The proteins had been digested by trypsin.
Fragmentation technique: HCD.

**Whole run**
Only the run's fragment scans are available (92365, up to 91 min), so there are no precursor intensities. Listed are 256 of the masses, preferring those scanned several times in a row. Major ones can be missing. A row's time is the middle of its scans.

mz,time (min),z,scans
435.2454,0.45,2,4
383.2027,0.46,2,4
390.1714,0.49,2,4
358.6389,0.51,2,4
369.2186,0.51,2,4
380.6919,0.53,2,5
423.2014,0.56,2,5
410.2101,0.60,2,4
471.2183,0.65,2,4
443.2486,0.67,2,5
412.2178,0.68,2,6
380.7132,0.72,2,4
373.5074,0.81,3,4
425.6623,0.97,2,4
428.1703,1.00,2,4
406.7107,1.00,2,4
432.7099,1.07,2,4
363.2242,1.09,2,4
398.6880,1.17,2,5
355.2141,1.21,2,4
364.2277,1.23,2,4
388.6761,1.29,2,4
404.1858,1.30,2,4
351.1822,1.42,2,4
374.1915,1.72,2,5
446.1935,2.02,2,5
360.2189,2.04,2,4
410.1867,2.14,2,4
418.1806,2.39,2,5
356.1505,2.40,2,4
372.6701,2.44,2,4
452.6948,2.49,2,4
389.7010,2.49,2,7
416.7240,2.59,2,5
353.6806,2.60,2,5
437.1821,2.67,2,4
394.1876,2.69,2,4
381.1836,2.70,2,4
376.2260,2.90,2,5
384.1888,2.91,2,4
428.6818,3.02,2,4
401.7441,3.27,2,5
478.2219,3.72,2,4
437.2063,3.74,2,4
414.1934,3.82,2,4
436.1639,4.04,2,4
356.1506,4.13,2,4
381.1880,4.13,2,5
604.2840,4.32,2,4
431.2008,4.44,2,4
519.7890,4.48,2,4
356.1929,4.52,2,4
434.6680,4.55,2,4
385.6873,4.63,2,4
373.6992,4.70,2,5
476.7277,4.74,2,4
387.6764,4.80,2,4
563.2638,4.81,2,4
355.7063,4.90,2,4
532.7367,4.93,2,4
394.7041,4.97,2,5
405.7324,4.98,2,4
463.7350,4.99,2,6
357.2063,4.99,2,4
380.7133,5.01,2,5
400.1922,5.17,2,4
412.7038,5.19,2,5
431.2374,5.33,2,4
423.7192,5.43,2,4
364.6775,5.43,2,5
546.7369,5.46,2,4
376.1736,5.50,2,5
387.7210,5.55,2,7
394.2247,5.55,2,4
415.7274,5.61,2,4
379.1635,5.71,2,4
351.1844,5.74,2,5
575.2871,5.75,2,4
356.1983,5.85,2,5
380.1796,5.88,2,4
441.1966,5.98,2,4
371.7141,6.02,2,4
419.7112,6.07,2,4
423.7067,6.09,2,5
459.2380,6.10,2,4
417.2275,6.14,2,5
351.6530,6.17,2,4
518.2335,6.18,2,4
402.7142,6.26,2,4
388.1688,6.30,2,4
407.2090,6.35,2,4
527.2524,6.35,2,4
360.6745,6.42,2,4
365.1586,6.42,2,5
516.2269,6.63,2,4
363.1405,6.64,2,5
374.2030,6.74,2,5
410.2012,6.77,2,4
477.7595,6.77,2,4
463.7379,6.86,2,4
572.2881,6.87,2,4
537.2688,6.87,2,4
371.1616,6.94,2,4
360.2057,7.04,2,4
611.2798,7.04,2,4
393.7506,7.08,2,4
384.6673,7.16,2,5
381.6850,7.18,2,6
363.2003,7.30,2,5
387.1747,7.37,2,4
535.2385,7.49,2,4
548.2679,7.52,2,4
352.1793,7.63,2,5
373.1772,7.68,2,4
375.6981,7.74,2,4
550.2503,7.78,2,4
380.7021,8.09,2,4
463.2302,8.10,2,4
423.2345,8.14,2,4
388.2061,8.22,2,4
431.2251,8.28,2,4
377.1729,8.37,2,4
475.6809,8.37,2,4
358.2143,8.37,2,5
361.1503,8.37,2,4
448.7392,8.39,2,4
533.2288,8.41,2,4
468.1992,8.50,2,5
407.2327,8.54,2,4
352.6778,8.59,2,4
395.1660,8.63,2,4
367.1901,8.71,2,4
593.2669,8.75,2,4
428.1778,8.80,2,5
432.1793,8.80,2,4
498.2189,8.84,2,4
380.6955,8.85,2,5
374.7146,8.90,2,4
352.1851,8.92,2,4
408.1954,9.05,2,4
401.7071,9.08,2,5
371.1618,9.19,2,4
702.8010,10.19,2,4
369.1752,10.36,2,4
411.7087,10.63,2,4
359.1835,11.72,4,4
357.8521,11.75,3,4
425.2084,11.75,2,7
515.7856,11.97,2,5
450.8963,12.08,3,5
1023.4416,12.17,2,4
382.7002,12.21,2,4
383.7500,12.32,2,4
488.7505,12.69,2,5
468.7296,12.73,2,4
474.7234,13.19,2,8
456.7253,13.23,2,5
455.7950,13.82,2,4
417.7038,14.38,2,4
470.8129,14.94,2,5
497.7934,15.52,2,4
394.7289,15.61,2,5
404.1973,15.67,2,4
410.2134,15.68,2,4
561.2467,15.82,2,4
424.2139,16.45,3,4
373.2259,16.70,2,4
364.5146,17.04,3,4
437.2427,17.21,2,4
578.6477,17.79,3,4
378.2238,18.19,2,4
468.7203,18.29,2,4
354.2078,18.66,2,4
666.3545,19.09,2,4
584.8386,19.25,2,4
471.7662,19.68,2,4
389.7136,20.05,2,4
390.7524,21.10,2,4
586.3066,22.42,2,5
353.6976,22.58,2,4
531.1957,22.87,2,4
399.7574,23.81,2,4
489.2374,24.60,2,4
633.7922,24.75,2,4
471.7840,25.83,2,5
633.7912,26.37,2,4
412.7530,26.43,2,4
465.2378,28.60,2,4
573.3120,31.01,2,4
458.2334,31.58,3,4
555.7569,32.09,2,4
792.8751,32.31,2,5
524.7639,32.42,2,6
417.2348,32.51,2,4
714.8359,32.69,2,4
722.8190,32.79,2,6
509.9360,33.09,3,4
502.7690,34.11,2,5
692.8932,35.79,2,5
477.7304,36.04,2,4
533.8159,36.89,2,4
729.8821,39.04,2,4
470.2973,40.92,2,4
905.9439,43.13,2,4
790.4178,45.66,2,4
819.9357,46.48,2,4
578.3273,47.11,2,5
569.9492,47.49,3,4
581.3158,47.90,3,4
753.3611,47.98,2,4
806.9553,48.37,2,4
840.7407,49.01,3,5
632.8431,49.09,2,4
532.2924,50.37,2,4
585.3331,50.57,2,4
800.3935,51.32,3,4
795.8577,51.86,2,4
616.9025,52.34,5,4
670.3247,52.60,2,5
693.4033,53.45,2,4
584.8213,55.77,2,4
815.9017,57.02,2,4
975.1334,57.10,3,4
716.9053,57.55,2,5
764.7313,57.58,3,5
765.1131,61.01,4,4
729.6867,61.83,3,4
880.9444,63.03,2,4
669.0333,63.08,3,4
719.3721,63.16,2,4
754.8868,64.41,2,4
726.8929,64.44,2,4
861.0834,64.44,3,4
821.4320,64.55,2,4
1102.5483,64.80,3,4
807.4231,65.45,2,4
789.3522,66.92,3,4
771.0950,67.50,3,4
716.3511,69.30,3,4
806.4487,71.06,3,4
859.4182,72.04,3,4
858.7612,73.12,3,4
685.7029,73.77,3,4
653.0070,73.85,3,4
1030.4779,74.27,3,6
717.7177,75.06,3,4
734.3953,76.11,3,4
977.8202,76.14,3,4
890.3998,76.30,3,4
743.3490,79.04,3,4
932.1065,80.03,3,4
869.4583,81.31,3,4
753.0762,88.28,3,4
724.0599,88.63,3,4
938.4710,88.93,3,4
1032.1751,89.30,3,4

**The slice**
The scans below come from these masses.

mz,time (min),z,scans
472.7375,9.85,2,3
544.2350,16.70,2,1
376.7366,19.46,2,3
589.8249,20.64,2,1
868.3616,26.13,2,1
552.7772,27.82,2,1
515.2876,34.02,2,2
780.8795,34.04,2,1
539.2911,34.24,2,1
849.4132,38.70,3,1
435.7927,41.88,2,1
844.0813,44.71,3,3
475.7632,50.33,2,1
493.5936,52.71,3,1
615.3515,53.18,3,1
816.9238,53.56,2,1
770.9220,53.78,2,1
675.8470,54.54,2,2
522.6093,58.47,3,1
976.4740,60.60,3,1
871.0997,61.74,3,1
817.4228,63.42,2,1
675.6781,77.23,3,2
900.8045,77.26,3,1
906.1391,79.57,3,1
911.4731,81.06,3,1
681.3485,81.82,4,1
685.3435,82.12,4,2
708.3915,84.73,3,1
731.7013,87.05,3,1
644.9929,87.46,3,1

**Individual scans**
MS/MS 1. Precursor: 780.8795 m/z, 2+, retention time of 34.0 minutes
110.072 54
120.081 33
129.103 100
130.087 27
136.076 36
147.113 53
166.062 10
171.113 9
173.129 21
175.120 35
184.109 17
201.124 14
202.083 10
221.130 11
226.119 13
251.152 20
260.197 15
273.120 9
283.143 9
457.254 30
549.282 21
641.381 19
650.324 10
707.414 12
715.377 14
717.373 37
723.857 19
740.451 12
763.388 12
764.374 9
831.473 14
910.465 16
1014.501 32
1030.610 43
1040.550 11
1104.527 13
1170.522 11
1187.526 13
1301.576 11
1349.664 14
Best match: NPPTHPSYFEMIK
P(correct): 0.99
Also possible: none
Matched peaks:
110.072	H immonium
120.081	F immonium
129.103	y1-H2O
130.087	y1-NH3
136.076	Y immonium
147.113	y1
184.109	a2
260.197	y2
650.324	y5-NH3
723.857	y12++
1014.501	y8
1170.522	b10
1301.576	b11
1349.664	y11

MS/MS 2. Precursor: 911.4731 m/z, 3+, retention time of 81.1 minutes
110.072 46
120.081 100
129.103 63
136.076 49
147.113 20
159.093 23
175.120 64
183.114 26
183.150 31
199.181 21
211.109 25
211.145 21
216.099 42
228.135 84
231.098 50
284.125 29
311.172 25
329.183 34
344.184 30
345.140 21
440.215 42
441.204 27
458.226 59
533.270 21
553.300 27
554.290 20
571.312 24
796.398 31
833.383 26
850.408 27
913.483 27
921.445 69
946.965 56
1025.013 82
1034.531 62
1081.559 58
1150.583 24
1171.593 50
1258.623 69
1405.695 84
Best match: LNTEILGVSVDSVFSHLAW[+31.9898]VQTER
P(correct): 0.75
Also possible: INTEILGVSVDSVFSHLAW[+31.9898]VQTER 0.15
Mass alone cannot separate the I and L versions.
Matched peaks, assuming the first:
110.072	H immonium
120.081	F immonium
159.093	W immonium
175.120	y1
211.109	b2-NH3
216.099	internal NT
228.135	b2
231.098	internal TE
311.172	b3-H2O
329.183	b3
344.184	internal TEI
345.140	internal NTE
440.215	b4-H2O
441.204	b4-NH3
458.226	b4
533.270	y4
553.300	b5-H2O
554.290	b5-NH3
571.312	b5
796.398	y13++
833.383	y6-NH3
850.408	y6
921.445	y7
946.965	y16++
1025.013	y18++
1034.531	y8
1081.559	y19++
1171.593	y9
1258.623	y10
1405.695	y11

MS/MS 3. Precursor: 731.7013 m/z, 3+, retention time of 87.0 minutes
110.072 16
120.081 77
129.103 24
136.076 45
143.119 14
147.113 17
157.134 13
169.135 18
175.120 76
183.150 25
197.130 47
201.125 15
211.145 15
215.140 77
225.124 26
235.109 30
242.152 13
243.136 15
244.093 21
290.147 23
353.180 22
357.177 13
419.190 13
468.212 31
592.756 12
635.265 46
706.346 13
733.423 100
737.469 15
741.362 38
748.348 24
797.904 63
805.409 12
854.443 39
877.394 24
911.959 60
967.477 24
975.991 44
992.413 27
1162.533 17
Best match: unassigned

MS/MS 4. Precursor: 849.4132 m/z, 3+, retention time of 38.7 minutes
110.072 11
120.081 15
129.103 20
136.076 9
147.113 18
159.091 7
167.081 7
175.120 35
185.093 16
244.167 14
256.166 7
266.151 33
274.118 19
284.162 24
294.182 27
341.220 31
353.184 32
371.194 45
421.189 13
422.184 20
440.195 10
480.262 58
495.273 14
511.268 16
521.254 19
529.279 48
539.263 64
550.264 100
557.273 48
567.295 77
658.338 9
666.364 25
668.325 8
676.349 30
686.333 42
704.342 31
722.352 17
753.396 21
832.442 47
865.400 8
Best match: LEYRPVHM[+15.9949]NTLDDEVETFPPK
P(correct): 0.60
Also possible: other 0.40
Matched peaks:
110.072	H immonium
120.081	F immonium
129.103	y1-H2O
136.076	Y immonium
147.113	y1
244.167	y2
341.220	y3
371.194	b6-NH3++
865.400	b14++

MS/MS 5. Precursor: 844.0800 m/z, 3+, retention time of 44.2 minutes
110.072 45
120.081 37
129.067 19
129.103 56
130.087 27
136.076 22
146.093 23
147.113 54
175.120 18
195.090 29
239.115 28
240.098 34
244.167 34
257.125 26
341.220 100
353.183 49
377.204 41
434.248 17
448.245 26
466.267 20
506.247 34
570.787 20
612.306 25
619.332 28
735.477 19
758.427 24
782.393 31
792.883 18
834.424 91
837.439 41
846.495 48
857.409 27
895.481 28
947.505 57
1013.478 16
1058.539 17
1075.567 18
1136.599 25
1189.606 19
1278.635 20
Best match: LEYRPVHMNTLDDEVETFPPK
P(correct): 0.90
Also possible: none
Matched peaks:
110.072	H immonium
120.081	F immonium
129.103	y1-H2O
130.087	y1-NH3
136.076	Y immonium
147.113	y1
244.167	y2
341.220	y3
448.245	b7++
570.787	b9++
612.306	b10-H2O++
758.427	b6
792.883	b13++
857.409	b14++
895.481	b7
1013.478	b17-NH3++

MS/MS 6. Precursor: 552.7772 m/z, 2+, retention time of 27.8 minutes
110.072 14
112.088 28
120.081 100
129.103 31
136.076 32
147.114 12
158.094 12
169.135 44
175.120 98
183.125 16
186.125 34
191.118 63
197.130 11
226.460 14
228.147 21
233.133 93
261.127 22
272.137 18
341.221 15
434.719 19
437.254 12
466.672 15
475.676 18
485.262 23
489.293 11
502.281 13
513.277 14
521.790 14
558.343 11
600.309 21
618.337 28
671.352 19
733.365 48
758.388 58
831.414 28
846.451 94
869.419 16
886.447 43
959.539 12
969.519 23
Best match: AFQSAYYVR
P(correct): 0.99
Also possible: none
Matched peaks:
112.088	R-NH3 immonium
120.081	F immonium
136.076	Y immonium
158.094	y1-NH3
175.120	y1
191.118	a2
434.719	y7-H2O++
437.254	y3
671.352	y5
758.388	y6
869.419	y7-NH3
886.447	y7

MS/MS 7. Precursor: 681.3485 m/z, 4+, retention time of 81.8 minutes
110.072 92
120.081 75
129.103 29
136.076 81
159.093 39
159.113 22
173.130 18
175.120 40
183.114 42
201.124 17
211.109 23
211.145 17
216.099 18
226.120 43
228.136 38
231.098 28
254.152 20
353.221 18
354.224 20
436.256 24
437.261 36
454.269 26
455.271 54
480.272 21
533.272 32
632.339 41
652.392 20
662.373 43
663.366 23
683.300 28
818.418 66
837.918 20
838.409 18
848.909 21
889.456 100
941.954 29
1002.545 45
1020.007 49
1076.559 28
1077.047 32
Best match: LNTEILGVSVDSVFSHLAWVQTER and a sodium ion in place of a proton (+21.982 Da), position not fixed by the fragments
P(correct): 0.35
Also possible: INTEILGVSVDSVFSHLAWVQTER with a sodium ion in place of a proton (+21.982 Da); the site is not settled 0.05; other 0.60
Mass alone cannot separate the I and L versions.
Matched peaks, assuming the first:
110.072	H immonium
120.081	F immonium
159.093	W immonium
175.120	y1
211.109	b2-NH3
216.099	internal NT
228.136	b2
231.098	internal TE
533.272	y4
632.339	y5
818.418	y6
848.909	y14++
889.456	y7
941.954	y16++
1002.545	y8
1020.007	y18++
1076.559	y19++

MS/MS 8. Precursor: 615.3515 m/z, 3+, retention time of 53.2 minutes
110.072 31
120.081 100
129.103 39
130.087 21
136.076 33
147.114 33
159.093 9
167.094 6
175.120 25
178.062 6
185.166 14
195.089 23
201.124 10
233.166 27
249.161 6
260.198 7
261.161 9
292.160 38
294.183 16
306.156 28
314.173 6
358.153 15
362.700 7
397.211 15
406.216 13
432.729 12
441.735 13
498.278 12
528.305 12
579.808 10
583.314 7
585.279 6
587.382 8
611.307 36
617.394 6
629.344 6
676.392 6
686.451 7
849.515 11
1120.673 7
Best match: GRPYHISALYVVDLLK
P(correct): 0.99
Also possible: none
Matched peaks:
110.072	H immonium
129.103	y1-H2O
130.087	y1-NH3
136.076	Y immonium
147.114	y1
201.124	internal IS
260.198	y2
306.156	b5++
314.173	internal VVD
362.700	b6++
397.211	b7-H2O++
406.216	b7++
432.729	b8-H2O++
441.735	b8++
498.278	b9++
579.808	b10++
583.314	a5
587.382	y5
611.307	b5
629.344	b11++
686.451	y6
849.515	y7
1120.673	y10

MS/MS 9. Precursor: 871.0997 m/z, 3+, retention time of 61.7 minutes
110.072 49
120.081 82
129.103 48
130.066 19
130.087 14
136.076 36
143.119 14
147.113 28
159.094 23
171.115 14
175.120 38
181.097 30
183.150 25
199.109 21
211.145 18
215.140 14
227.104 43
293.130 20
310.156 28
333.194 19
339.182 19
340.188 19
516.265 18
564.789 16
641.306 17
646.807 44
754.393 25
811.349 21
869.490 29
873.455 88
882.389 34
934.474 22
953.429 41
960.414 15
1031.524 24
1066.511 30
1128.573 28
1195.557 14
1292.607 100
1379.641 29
Best match: IQFHDIPTPEFASPPPDFNSLNK
P(correct): 0.90
Also possible: none
Matched peaks:
110.072	H immonium
120.081	F immonium
129.103	y1-H2O
130.087	y1-NH3
147.113	y1
516.265	y9++
564.789	y10++
641.306	b5
754.393	b6
934.474	y8
1031.524	y9
1128.573	y10

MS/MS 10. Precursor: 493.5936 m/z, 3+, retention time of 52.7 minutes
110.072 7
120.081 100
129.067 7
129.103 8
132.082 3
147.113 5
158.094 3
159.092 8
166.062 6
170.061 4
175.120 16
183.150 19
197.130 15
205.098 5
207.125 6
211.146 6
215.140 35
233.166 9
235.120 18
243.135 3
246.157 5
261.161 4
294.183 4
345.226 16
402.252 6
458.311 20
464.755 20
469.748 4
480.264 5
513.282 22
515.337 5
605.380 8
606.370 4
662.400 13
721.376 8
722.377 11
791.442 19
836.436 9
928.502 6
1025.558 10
Best match: WKLDDDTFLVAR
P(correct): 0.95
Also possible: none
Matched peaks:
120.081	F immonium
158.094	b2++
159.092	W immonium
175.120	y1
246.157	y2
345.226	y3
458.311	y4
605.380	y5
Probable second peptide in the scan: EIPLPHEFILNR/3 at m/z 493.28, with b2 243.135, y5 662.400, y6 791.442, y7 928.502, y8 1025.558

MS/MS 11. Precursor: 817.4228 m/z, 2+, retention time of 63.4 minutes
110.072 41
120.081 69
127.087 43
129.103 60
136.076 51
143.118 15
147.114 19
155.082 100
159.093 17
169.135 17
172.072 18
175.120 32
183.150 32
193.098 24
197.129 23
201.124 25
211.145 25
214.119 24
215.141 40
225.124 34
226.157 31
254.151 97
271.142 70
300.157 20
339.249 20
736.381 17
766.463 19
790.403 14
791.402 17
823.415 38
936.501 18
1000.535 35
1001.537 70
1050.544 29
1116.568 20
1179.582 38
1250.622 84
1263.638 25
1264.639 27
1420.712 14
Best match: VNGIAENLSWEVFR
P(correct): 0.99
Also possible: none
Matched peaks:
120.081	F immonium
159.093	W immonium
175.120	y1
214.119	b2
271.142	b3
736.381	y5
823.415	y6
936.501	y7
1050.544	y8
1179.582	y9
1250.622	y10
1420.712	y12

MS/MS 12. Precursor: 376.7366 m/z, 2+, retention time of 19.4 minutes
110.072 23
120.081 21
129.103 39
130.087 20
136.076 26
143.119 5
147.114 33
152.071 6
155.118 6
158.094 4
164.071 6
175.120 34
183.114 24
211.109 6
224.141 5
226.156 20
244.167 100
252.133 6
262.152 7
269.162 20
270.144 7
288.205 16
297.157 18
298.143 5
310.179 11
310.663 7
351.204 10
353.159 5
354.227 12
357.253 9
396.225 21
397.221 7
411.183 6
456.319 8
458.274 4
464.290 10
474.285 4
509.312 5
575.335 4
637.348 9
Best match: NT[-18.0106]VVIPK
P(correct): 0.85
Also possible: other 0.15
Matched peaks:
129.103	y1-H2O
130.087	y1-NH3
147.114	y1
226.156	y2-H2O
244.167	y2
269.162	a3
297.157	b3
357.253	y3
396.225	b4
456.319	y4
509.312	b5

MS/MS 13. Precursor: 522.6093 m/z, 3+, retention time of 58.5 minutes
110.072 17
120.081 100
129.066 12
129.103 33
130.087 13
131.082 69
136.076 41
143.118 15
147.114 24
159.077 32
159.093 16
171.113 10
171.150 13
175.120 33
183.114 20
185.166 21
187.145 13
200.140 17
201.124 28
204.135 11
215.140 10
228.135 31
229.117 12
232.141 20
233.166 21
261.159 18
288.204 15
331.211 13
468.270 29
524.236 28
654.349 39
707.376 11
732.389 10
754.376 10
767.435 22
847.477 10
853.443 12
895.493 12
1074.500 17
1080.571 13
Best match: SAEVVNLVTQELGGK + a sodium ion in place of a proton (+21.982 Da) (site open)
P(correct): 0.90
Also possible: none
Matched peaks:
129.103	y1-H2O
130.087	y1-NH3
131.082	y3++
147.114	y1
159.077	b2
204.135	y2
228.135	internal LGG
261.159	y3
754.376	y7
853.443	y8
895.493	b9-H2O
1080.571	y10

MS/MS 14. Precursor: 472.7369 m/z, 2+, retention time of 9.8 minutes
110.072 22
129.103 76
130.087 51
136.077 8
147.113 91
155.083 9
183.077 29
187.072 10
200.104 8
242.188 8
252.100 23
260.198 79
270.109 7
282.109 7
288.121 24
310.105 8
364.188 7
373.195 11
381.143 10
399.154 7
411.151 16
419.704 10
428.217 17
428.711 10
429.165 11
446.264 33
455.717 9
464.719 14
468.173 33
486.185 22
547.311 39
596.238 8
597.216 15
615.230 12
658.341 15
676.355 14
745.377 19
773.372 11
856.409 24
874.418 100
Best match: S[-18.0106]QAETGEIK
P(correct): 0.75
Also possible: QS[-18.0106]AETGEIK 0.05; other 0.20
These differ by one swap of neighbours.
Matched peaks, assuming the first:
129.103	y1-H2O
130.087	y1-NH3
147.113	y1
242.188	y2-H2O
252.100	b3-NH3
260.198	y2
270.109	internal ETG-H2O
288.121	internal ETG
381.143	b4-NH3
446.264	y4
547.311	y5
658.341	y6-H2O
676.355	y6

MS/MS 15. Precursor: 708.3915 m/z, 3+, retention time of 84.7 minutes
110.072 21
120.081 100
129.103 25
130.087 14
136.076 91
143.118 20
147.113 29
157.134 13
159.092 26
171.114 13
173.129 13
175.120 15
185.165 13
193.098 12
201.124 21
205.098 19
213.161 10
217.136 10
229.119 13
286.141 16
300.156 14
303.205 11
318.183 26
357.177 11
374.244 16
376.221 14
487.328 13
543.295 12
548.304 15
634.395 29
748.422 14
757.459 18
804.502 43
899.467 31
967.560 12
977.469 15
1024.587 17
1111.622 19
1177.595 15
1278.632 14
Best match: LGPFQLQDLSGYGIFLAGVK
P(correct): 0.99
Also possible: none
Matched peaks:
120.081	F immonium
129.103	y1-H2O
130.087	y1-NH3
136.076	Y immonium
143.118	a2
147.113	y1
171.114	b2
173.129	internal LS-CO
201.124	internal LS
229.119	internal DL
303.205	y3
318.183	internal GIF
357.177	internal LQD
374.244	y4
487.328	y5
543.295	b5
634.395	y6
804.502	y8
899.467	b8
967.560	y9
1024.587	y10
1111.622	y11

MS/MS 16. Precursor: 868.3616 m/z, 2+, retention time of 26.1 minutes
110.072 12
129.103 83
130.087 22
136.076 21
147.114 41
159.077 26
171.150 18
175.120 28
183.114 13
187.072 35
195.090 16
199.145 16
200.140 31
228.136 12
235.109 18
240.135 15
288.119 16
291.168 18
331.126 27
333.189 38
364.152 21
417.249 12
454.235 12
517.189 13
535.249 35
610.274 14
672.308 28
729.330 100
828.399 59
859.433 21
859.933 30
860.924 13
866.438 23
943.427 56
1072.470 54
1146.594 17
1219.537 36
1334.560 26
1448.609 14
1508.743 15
Best match: DATNDFEDVGHSDSAR
P(correct): 0.99
Also possible: none
Matched peaks:
110.072	H immonium
159.077	a2
175.120	y1
187.072	b2
195.090	internal GH
288.119	b3
331.126	internal TND
333.189	y3
517.189	b5
535.249	y5
610.274	y11++
672.308	y6
729.330	y7
828.399	y8
943.427	y9
1072.470	y10
1219.537	y11
1334.560	y12
1448.609	y13

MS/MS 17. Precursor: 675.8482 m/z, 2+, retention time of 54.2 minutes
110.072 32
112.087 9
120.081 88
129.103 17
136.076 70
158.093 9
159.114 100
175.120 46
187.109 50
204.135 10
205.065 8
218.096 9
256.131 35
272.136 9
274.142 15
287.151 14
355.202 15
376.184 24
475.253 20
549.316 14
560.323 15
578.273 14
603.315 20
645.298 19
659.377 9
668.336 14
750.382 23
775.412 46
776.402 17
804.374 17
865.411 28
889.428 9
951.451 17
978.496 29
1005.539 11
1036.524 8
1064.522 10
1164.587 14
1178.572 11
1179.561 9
Best match: SVSVLDFGAVGDGK
P(correct): 0.99
Also possible: none
Matched peaks:
120.081	F immonium
129.103	y1-H2O
159.114	a2
187.109	b2
204.135	y2
256.131	b3-H2O
274.142	b3
355.202	b4-H2O
376.184	y4
475.253	y5
603.315	y7
750.382	y8
865.411	y9
978.496	y10
1164.587	y12

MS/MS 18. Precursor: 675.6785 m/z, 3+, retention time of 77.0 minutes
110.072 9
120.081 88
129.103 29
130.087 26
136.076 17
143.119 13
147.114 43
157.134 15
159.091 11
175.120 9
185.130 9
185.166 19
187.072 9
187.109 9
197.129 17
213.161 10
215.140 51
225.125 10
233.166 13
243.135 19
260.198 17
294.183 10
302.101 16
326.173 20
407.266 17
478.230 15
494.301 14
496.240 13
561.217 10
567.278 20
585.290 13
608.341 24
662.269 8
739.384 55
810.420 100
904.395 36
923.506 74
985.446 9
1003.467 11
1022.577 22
Best match: ELTSTAGEDVVLAMNSFIK
P(correct): 0.99
Also possible: none
Matched peaks:
120.081	F immonium
129.103	y1-H2O
130.087	y1-NH3
147.114	y1
157.134	internal LA-CO
185.130	internal LA
185.166	internal VL-CO
187.072	internal GE
213.161	internal VL
215.140	a2
225.125	b2-H2O
243.135	b2
260.198	y2
302.101	internal GED
326.173	b3-H2O
407.266	y3
494.301	y4
585.290	b6-H2O
608.341	y5
739.384	y6
810.420	y7
904.395	b9
923.506	y8
985.446	b10-H2O
1003.467	b10
1022.577	y9

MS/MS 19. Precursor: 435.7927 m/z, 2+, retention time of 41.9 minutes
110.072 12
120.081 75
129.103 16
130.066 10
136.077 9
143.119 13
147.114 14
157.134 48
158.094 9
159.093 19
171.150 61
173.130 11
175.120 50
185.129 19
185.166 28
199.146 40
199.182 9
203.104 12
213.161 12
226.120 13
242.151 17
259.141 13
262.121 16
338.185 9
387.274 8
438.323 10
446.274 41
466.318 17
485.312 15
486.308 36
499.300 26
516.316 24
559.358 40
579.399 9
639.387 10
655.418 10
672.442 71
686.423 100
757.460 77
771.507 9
Best match: VVLLGITR
P(correct): 0.99
Also possible: none
Matched peaks:
158.094	y1-NH3
171.150	a2
175.120	y1
199.146	b2
259.141	y2-NH3
446.274	y4
559.358	y5
655.418	y6-NH3
672.442	y6
771.507	y7

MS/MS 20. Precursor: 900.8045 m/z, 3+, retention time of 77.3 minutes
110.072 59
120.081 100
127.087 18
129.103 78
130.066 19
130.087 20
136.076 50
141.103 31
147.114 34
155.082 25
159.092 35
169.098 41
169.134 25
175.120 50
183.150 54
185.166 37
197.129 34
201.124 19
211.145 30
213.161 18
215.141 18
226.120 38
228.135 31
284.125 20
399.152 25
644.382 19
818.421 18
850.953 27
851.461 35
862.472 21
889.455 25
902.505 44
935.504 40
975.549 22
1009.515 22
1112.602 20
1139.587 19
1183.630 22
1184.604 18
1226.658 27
Best match: INTEILGVSVDSVFSHLAWVQTER
P(correct): 0.30
Also possible: LNTEILGVSVDSVFSHLAWVQTER 0.30; other 0.40
Mass alone cannot separate the I and L versions.
Matched peaks, assuming the first:
110.072	H immonium
120.081	F immonium
159.092	W immonium
175.120	y1
228.135	b2
818.421	y6
889.455	y7

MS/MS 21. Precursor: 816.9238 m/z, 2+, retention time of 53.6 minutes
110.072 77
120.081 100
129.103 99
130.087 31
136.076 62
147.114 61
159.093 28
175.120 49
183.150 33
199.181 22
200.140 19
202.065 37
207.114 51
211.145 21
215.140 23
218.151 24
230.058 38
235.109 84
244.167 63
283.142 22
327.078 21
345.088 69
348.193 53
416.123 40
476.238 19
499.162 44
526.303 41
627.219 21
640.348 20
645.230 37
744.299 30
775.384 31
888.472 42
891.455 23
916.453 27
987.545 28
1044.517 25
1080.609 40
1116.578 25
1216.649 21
Best match: SFILQQFENPANPK
P(correct): 0.99
Also possible: none
Matched peaks:
120.081	F immonium
129.103	y1-H2O
130.087	y1-NH3
147.114	y1
207.114	a2
235.109	b2
244.167	y2
283.142	internal NPA
348.193	b3
526.303	y5
640.348	y6
916.453	y8
1044.517	y9

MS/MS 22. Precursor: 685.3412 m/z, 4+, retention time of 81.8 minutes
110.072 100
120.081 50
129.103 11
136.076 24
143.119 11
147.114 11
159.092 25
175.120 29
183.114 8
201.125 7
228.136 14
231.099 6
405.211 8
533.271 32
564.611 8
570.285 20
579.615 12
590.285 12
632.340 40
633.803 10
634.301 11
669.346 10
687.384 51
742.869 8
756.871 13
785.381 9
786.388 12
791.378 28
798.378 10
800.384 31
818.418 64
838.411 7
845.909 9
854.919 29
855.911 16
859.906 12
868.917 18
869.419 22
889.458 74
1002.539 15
Best match: LNTEILGVSVDSVFSHLAWVQTER with a calcium ion in place of two protons (+37.947 Da) (unlocalised)
P(correct): 0.35
Also possible: INTEILGVSVDSVFSHLAWVQTER with a calcium ion in place of two protons (+37.947 Da) (unlocalised) 0.05; other 0.60
Mass alone cannot separate the I and L versions.
Matched peaks, assuming the first:
110.072	H immonium
120.081	F immonium
159.092	W immonium
175.120	y1
228.136	b2
231.099	internal TE
405.211	y3
533.271	y4
632.340	y5
818.418	y6
859.906	b16-H2O++
868.917	b16++
869.419	b16++ M+1
889.458	y7
1002.539	y8

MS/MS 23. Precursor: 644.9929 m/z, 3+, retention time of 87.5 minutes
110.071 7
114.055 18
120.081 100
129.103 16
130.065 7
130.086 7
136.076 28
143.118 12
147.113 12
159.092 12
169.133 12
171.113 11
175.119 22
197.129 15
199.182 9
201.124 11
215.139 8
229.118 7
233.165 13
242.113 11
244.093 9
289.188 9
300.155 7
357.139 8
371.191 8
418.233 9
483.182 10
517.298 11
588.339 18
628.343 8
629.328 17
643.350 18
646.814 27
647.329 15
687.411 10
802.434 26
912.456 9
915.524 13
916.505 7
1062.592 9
Best match: [+42.0106]-AQDGSLEQFLDVAVEAAK
P(correct): 0.99
Also possible: none
Matched peaks:
114.055	b1
120.081	F immonium
129.103	y1-H2O
130.086	y1-NH3
143.118	internal VA-CO
147.113	y1
171.113	internal VA
201.124	y2-NH3
229.118	internal LD
242.113	b2
244.093	internal QD
289.188	y3
300.155	internal AVE
357.139	b3
371.191	internal LEQ
418.233	y4
483.182	b5-H2O
517.298	y5
588.339	y6
687.411	y7
802.434	y8
915.524	y9
1062.592	y10

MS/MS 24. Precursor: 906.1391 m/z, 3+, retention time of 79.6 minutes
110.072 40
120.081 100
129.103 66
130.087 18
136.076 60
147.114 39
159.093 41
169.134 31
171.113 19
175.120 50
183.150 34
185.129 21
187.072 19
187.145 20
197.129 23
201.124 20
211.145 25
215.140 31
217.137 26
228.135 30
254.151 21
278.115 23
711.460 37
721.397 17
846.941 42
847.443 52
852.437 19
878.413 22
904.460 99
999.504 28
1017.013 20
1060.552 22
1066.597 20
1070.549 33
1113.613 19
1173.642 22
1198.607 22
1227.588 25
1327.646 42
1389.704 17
Best match: unassigned

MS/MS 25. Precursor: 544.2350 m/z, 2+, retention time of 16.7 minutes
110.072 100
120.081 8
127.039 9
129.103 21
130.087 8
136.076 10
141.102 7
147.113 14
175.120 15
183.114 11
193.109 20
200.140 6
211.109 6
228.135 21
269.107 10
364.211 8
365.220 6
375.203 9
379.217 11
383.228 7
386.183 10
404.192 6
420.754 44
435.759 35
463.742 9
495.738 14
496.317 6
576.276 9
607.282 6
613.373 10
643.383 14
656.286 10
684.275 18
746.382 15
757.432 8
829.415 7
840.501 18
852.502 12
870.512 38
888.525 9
Best match: not identified

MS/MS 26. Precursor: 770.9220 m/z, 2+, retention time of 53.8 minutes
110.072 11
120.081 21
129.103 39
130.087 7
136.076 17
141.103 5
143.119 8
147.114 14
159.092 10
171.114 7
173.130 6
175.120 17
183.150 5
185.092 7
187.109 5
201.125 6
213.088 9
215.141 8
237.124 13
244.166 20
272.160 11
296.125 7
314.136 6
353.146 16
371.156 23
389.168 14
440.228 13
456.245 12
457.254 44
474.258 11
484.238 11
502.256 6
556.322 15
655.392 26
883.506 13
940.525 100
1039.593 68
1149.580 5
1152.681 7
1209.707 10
Best match: ETTGIVGLDVVPNAR
P(correct): 0.99
Also possible: none
Matched peaks:
143.119	internal GI-CO
171.114	internal GI
175.120	y1
213.088	b2-H2O
272.160	internal TGI
314.136	b3-H2O
371.156	b4-H2O
389.168	b4
440.228	y4-NH3
457.254	y4
474.258	a5
484.238	b5-H2O
502.256	b5
556.322	y5
655.392	y6
883.506	y8
940.525	y9
1039.593	y10
1152.681	y11
1209.707	y12

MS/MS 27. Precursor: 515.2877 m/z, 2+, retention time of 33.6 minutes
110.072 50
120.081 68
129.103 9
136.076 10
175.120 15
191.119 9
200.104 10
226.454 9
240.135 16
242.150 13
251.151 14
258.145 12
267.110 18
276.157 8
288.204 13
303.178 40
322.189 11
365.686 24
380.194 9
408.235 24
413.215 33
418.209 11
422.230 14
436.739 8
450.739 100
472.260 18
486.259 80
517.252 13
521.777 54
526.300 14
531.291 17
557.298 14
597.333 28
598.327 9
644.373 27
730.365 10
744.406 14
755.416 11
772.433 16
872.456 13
Best match: GSLQLLDQR
P(correct): 0.99
Also possible: none
Matched peaks:
175.120	y1
240.135	b3-H2O
258.145	b3
303.178	y2
418.209	y3
531.291	y4
644.373	y5
772.433	y6
Probable second peptide in the scan: HLEHVGGLGAAAAGAFALHEK/4 at m/z 514.77, with b2 251.151, y2 276.157, b3 380.194, y3 413.215, b4 517.252, y4 526.300, y5 597.333, b7 730.365, y6 744.406

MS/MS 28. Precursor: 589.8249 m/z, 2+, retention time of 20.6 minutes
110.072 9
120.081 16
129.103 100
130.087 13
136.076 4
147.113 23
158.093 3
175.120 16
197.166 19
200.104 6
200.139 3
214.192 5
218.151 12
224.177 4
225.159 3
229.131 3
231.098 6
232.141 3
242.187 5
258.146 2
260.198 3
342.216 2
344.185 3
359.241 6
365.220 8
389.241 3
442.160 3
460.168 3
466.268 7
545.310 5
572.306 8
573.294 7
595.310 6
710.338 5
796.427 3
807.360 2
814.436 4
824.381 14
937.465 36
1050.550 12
Best match: KILNDETFAK
P(correct): 0.99
Also possible: none
Matched peaks:
120.081	F immonium
129.103	y1-H2O
130.087	y1-NH3
147.113	y1
200.139	y2-H2O
214.192	a2
218.151	y2
224.177	b2-H2O
225.159	b2-NH3
231.098	internal ET
242.187	b2
365.220	y3
460.168	internal NDET
466.268	y4
595.310	y5
710.338	y6
796.427	b7-H2O
807.360	y7-NH3
814.436	b7
824.381	y7
937.465	y8
1050.550	y9

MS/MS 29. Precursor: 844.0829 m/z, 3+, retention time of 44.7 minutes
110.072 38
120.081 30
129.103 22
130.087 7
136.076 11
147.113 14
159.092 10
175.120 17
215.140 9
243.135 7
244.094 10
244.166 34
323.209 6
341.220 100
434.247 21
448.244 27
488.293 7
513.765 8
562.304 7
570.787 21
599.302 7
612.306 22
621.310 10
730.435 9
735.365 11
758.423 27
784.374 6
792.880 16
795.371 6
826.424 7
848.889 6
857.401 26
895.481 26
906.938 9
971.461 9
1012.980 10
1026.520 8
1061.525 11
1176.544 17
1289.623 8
The same precursor as scan 5. The peaks in common include scan 5's b7, b7++, b9++, b13++, b14++, y1, y2 and y3.
Best match: LEYRPVHMNTLDDEVETFPPK
P(correct): 0.99
Also possible: none
Matched peaks:
110.072	H immonium
120.081	F immonium
129.103	y1-H2O
130.087	y1-NH3
136.076	Y immonium
147.113	y1
215.140	a2
243.135	b2
244.166	y2
323.209	y3-H2O
341.220	y3
448.244	b7++
488.293	y4
513.765	b8++
562.304	b4
570.787	b9++
612.306	b10-H2O++
621.310	b10++
735.365	b12++
758.423	b6
784.374	b13-NH3++
792.880	b13++
848.889	b14-NH3++
857.401	b14++
895.481	b7
906.938	b15++
971.461	b16++
1012.980	b17-H2O++
1026.520	b8
1061.525	y9
1176.544	y10
1289.623	y11

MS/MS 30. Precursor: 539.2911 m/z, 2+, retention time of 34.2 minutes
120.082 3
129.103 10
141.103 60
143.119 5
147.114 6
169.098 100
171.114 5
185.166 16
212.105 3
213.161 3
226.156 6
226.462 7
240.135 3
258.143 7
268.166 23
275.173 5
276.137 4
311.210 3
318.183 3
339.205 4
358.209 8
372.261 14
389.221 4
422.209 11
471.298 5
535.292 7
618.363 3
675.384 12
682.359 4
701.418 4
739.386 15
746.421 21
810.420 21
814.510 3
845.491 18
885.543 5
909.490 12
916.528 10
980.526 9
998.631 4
Best match: PAVAGFLM[+15.9949]QK
P(correct): 0.99
Also possible: none
Matched peaks:
120.082	F immonium
129.103	y1-H2O
141.103	a2
143.119	internal AV-CO
147.114	y1
169.098	b2
171.114	internal AV
258.143	y2-NH3
268.166	b3
275.173	y2
276.137	internal AGF
311.210	a4
318.183	internal GFL
339.205	b4
358.209	y3-CH4SO
389.221	internal AGFL
422.209	y3
471.298	y4-CH4SO
535.292	y4
618.363	y5-CH4SO
675.384	y6-CH4SO
682.359	y5
739.386	y6
746.421	y7-CH4SO
810.420	y7
845.491	y8-CH4SO
909.490	y8
916.528	y9-CH4SO
980.526	y9

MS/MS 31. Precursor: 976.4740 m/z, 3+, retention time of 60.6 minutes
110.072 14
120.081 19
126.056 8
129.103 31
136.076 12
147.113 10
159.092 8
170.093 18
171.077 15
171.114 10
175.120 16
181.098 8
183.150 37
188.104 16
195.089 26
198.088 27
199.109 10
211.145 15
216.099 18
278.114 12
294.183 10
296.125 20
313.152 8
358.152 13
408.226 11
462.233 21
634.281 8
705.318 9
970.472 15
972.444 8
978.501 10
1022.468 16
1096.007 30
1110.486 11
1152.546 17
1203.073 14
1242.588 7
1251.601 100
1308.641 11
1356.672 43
Best match: QSPLPTLFTYRPTWEGGQYAGDEASR
P(correct): 0.90
Also possible: none
Matched peaks:
120.081	F immonium
136.076	Y immonium
159.092	W immonium
171.114	internal PT-CO
175.120	y1
181.098	internal PT-H2O
183.150	internal PL-CO
188.104	a2
198.088	b2-H2O
199.109	internal PT
211.145	internal PL
216.099	b2
296.125	b3-NH3
313.152	b3
408.226	b4-H2O
462.233	y4
634.281	y6
705.318	y7
970.472	parent-H2O+++
1022.468	y18++
1096.007	y19++
1110.486	y11
1152.546	y20++
1203.073	y21++
1242.588	y22-H2O++
1251.601	y22++
1356.672	y24++

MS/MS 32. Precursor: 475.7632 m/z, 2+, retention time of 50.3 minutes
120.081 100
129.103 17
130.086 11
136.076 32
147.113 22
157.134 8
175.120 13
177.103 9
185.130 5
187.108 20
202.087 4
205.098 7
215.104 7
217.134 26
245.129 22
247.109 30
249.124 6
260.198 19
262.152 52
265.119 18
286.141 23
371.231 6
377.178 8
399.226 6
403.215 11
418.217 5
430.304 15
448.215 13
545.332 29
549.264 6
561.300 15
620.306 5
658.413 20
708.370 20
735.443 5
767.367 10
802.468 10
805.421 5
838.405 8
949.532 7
Best match: EYLDGLLK
P(correct): 0.99
Also possible: none
Matched peaks:
129.103	y1-H2O
130.086	y1-NH3
136.076	Y immonium
147.113	y1
260.198	y2
265.119	a2
286.141	internal LDG
399.226	internal LDGL
430.304	y4
545.332	y5
658.413	y6

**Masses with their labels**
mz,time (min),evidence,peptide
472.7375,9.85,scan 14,S[-18.0106]QAETGEIK (uncertain)
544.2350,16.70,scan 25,unassigned
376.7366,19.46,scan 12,NT[-18.0106]VVIPK
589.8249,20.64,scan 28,KILNDETFAK
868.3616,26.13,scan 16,DATNDFEDVGHSDSAR
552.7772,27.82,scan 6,AFQSAYYVR
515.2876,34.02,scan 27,GSLQLLDQR
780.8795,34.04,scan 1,NPPTHPSYFEMIK
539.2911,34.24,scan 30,PAVAGFLM[+15.9949]QK
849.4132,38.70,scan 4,LEYRPVHM[+15.9949]NTLDDEVETFPPK (uncertain)
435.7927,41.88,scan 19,VVLLGITR
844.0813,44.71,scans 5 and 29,LEYRPVHMNTLDDEVETFPPK
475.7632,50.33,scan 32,EYLDGLLK
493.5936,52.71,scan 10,WKLDDDTFLVAR
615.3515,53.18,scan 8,GRPYHISALYVVDLLK
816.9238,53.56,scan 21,SFILQQFENPANPK
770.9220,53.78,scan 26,ETTGIVGLDVVPNAR
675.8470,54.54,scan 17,SVSVLDFGAVGDGK
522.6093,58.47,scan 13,"SAEVVNLVTQELGGK and a sodium ion in place of a proton (+21.982 Da), position not fixed by the fragments"
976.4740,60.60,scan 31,QSPLPTLFTYRPTWEGGQYAGDEASR
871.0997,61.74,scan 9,IQFHDIPTPEFASPPPDFNSLNK
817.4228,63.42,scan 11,VNGIAENLSWEVFR
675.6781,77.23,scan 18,ELTSTAGEDVVLAMNSFIK
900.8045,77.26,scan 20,INTEILGVSVDSVFSHLAWVQTER (only a guess)
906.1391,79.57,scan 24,unassigned
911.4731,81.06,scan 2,LNTEILGVSVDSVFSHLAW[+31.9898]VQTER (I or L uncertain)
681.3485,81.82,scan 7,LNTEILGVSVDSVFSHLAWVQTER with a sodium ion in place of a proton (+21.982 Da) (unlocalised) (only a guess)
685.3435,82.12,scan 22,"LNTEILGVSVDSVFSHLAWVQTER, carrying a calcium ion in place of two protons (+37.947 Da) at an undetermined site (only a guess)"
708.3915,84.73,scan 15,LGPFQLQDLSGYGIFLAGVK
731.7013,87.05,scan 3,unassigned
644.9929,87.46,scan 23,[+42.0106]-AQDGSLEQFLDVAVEAAK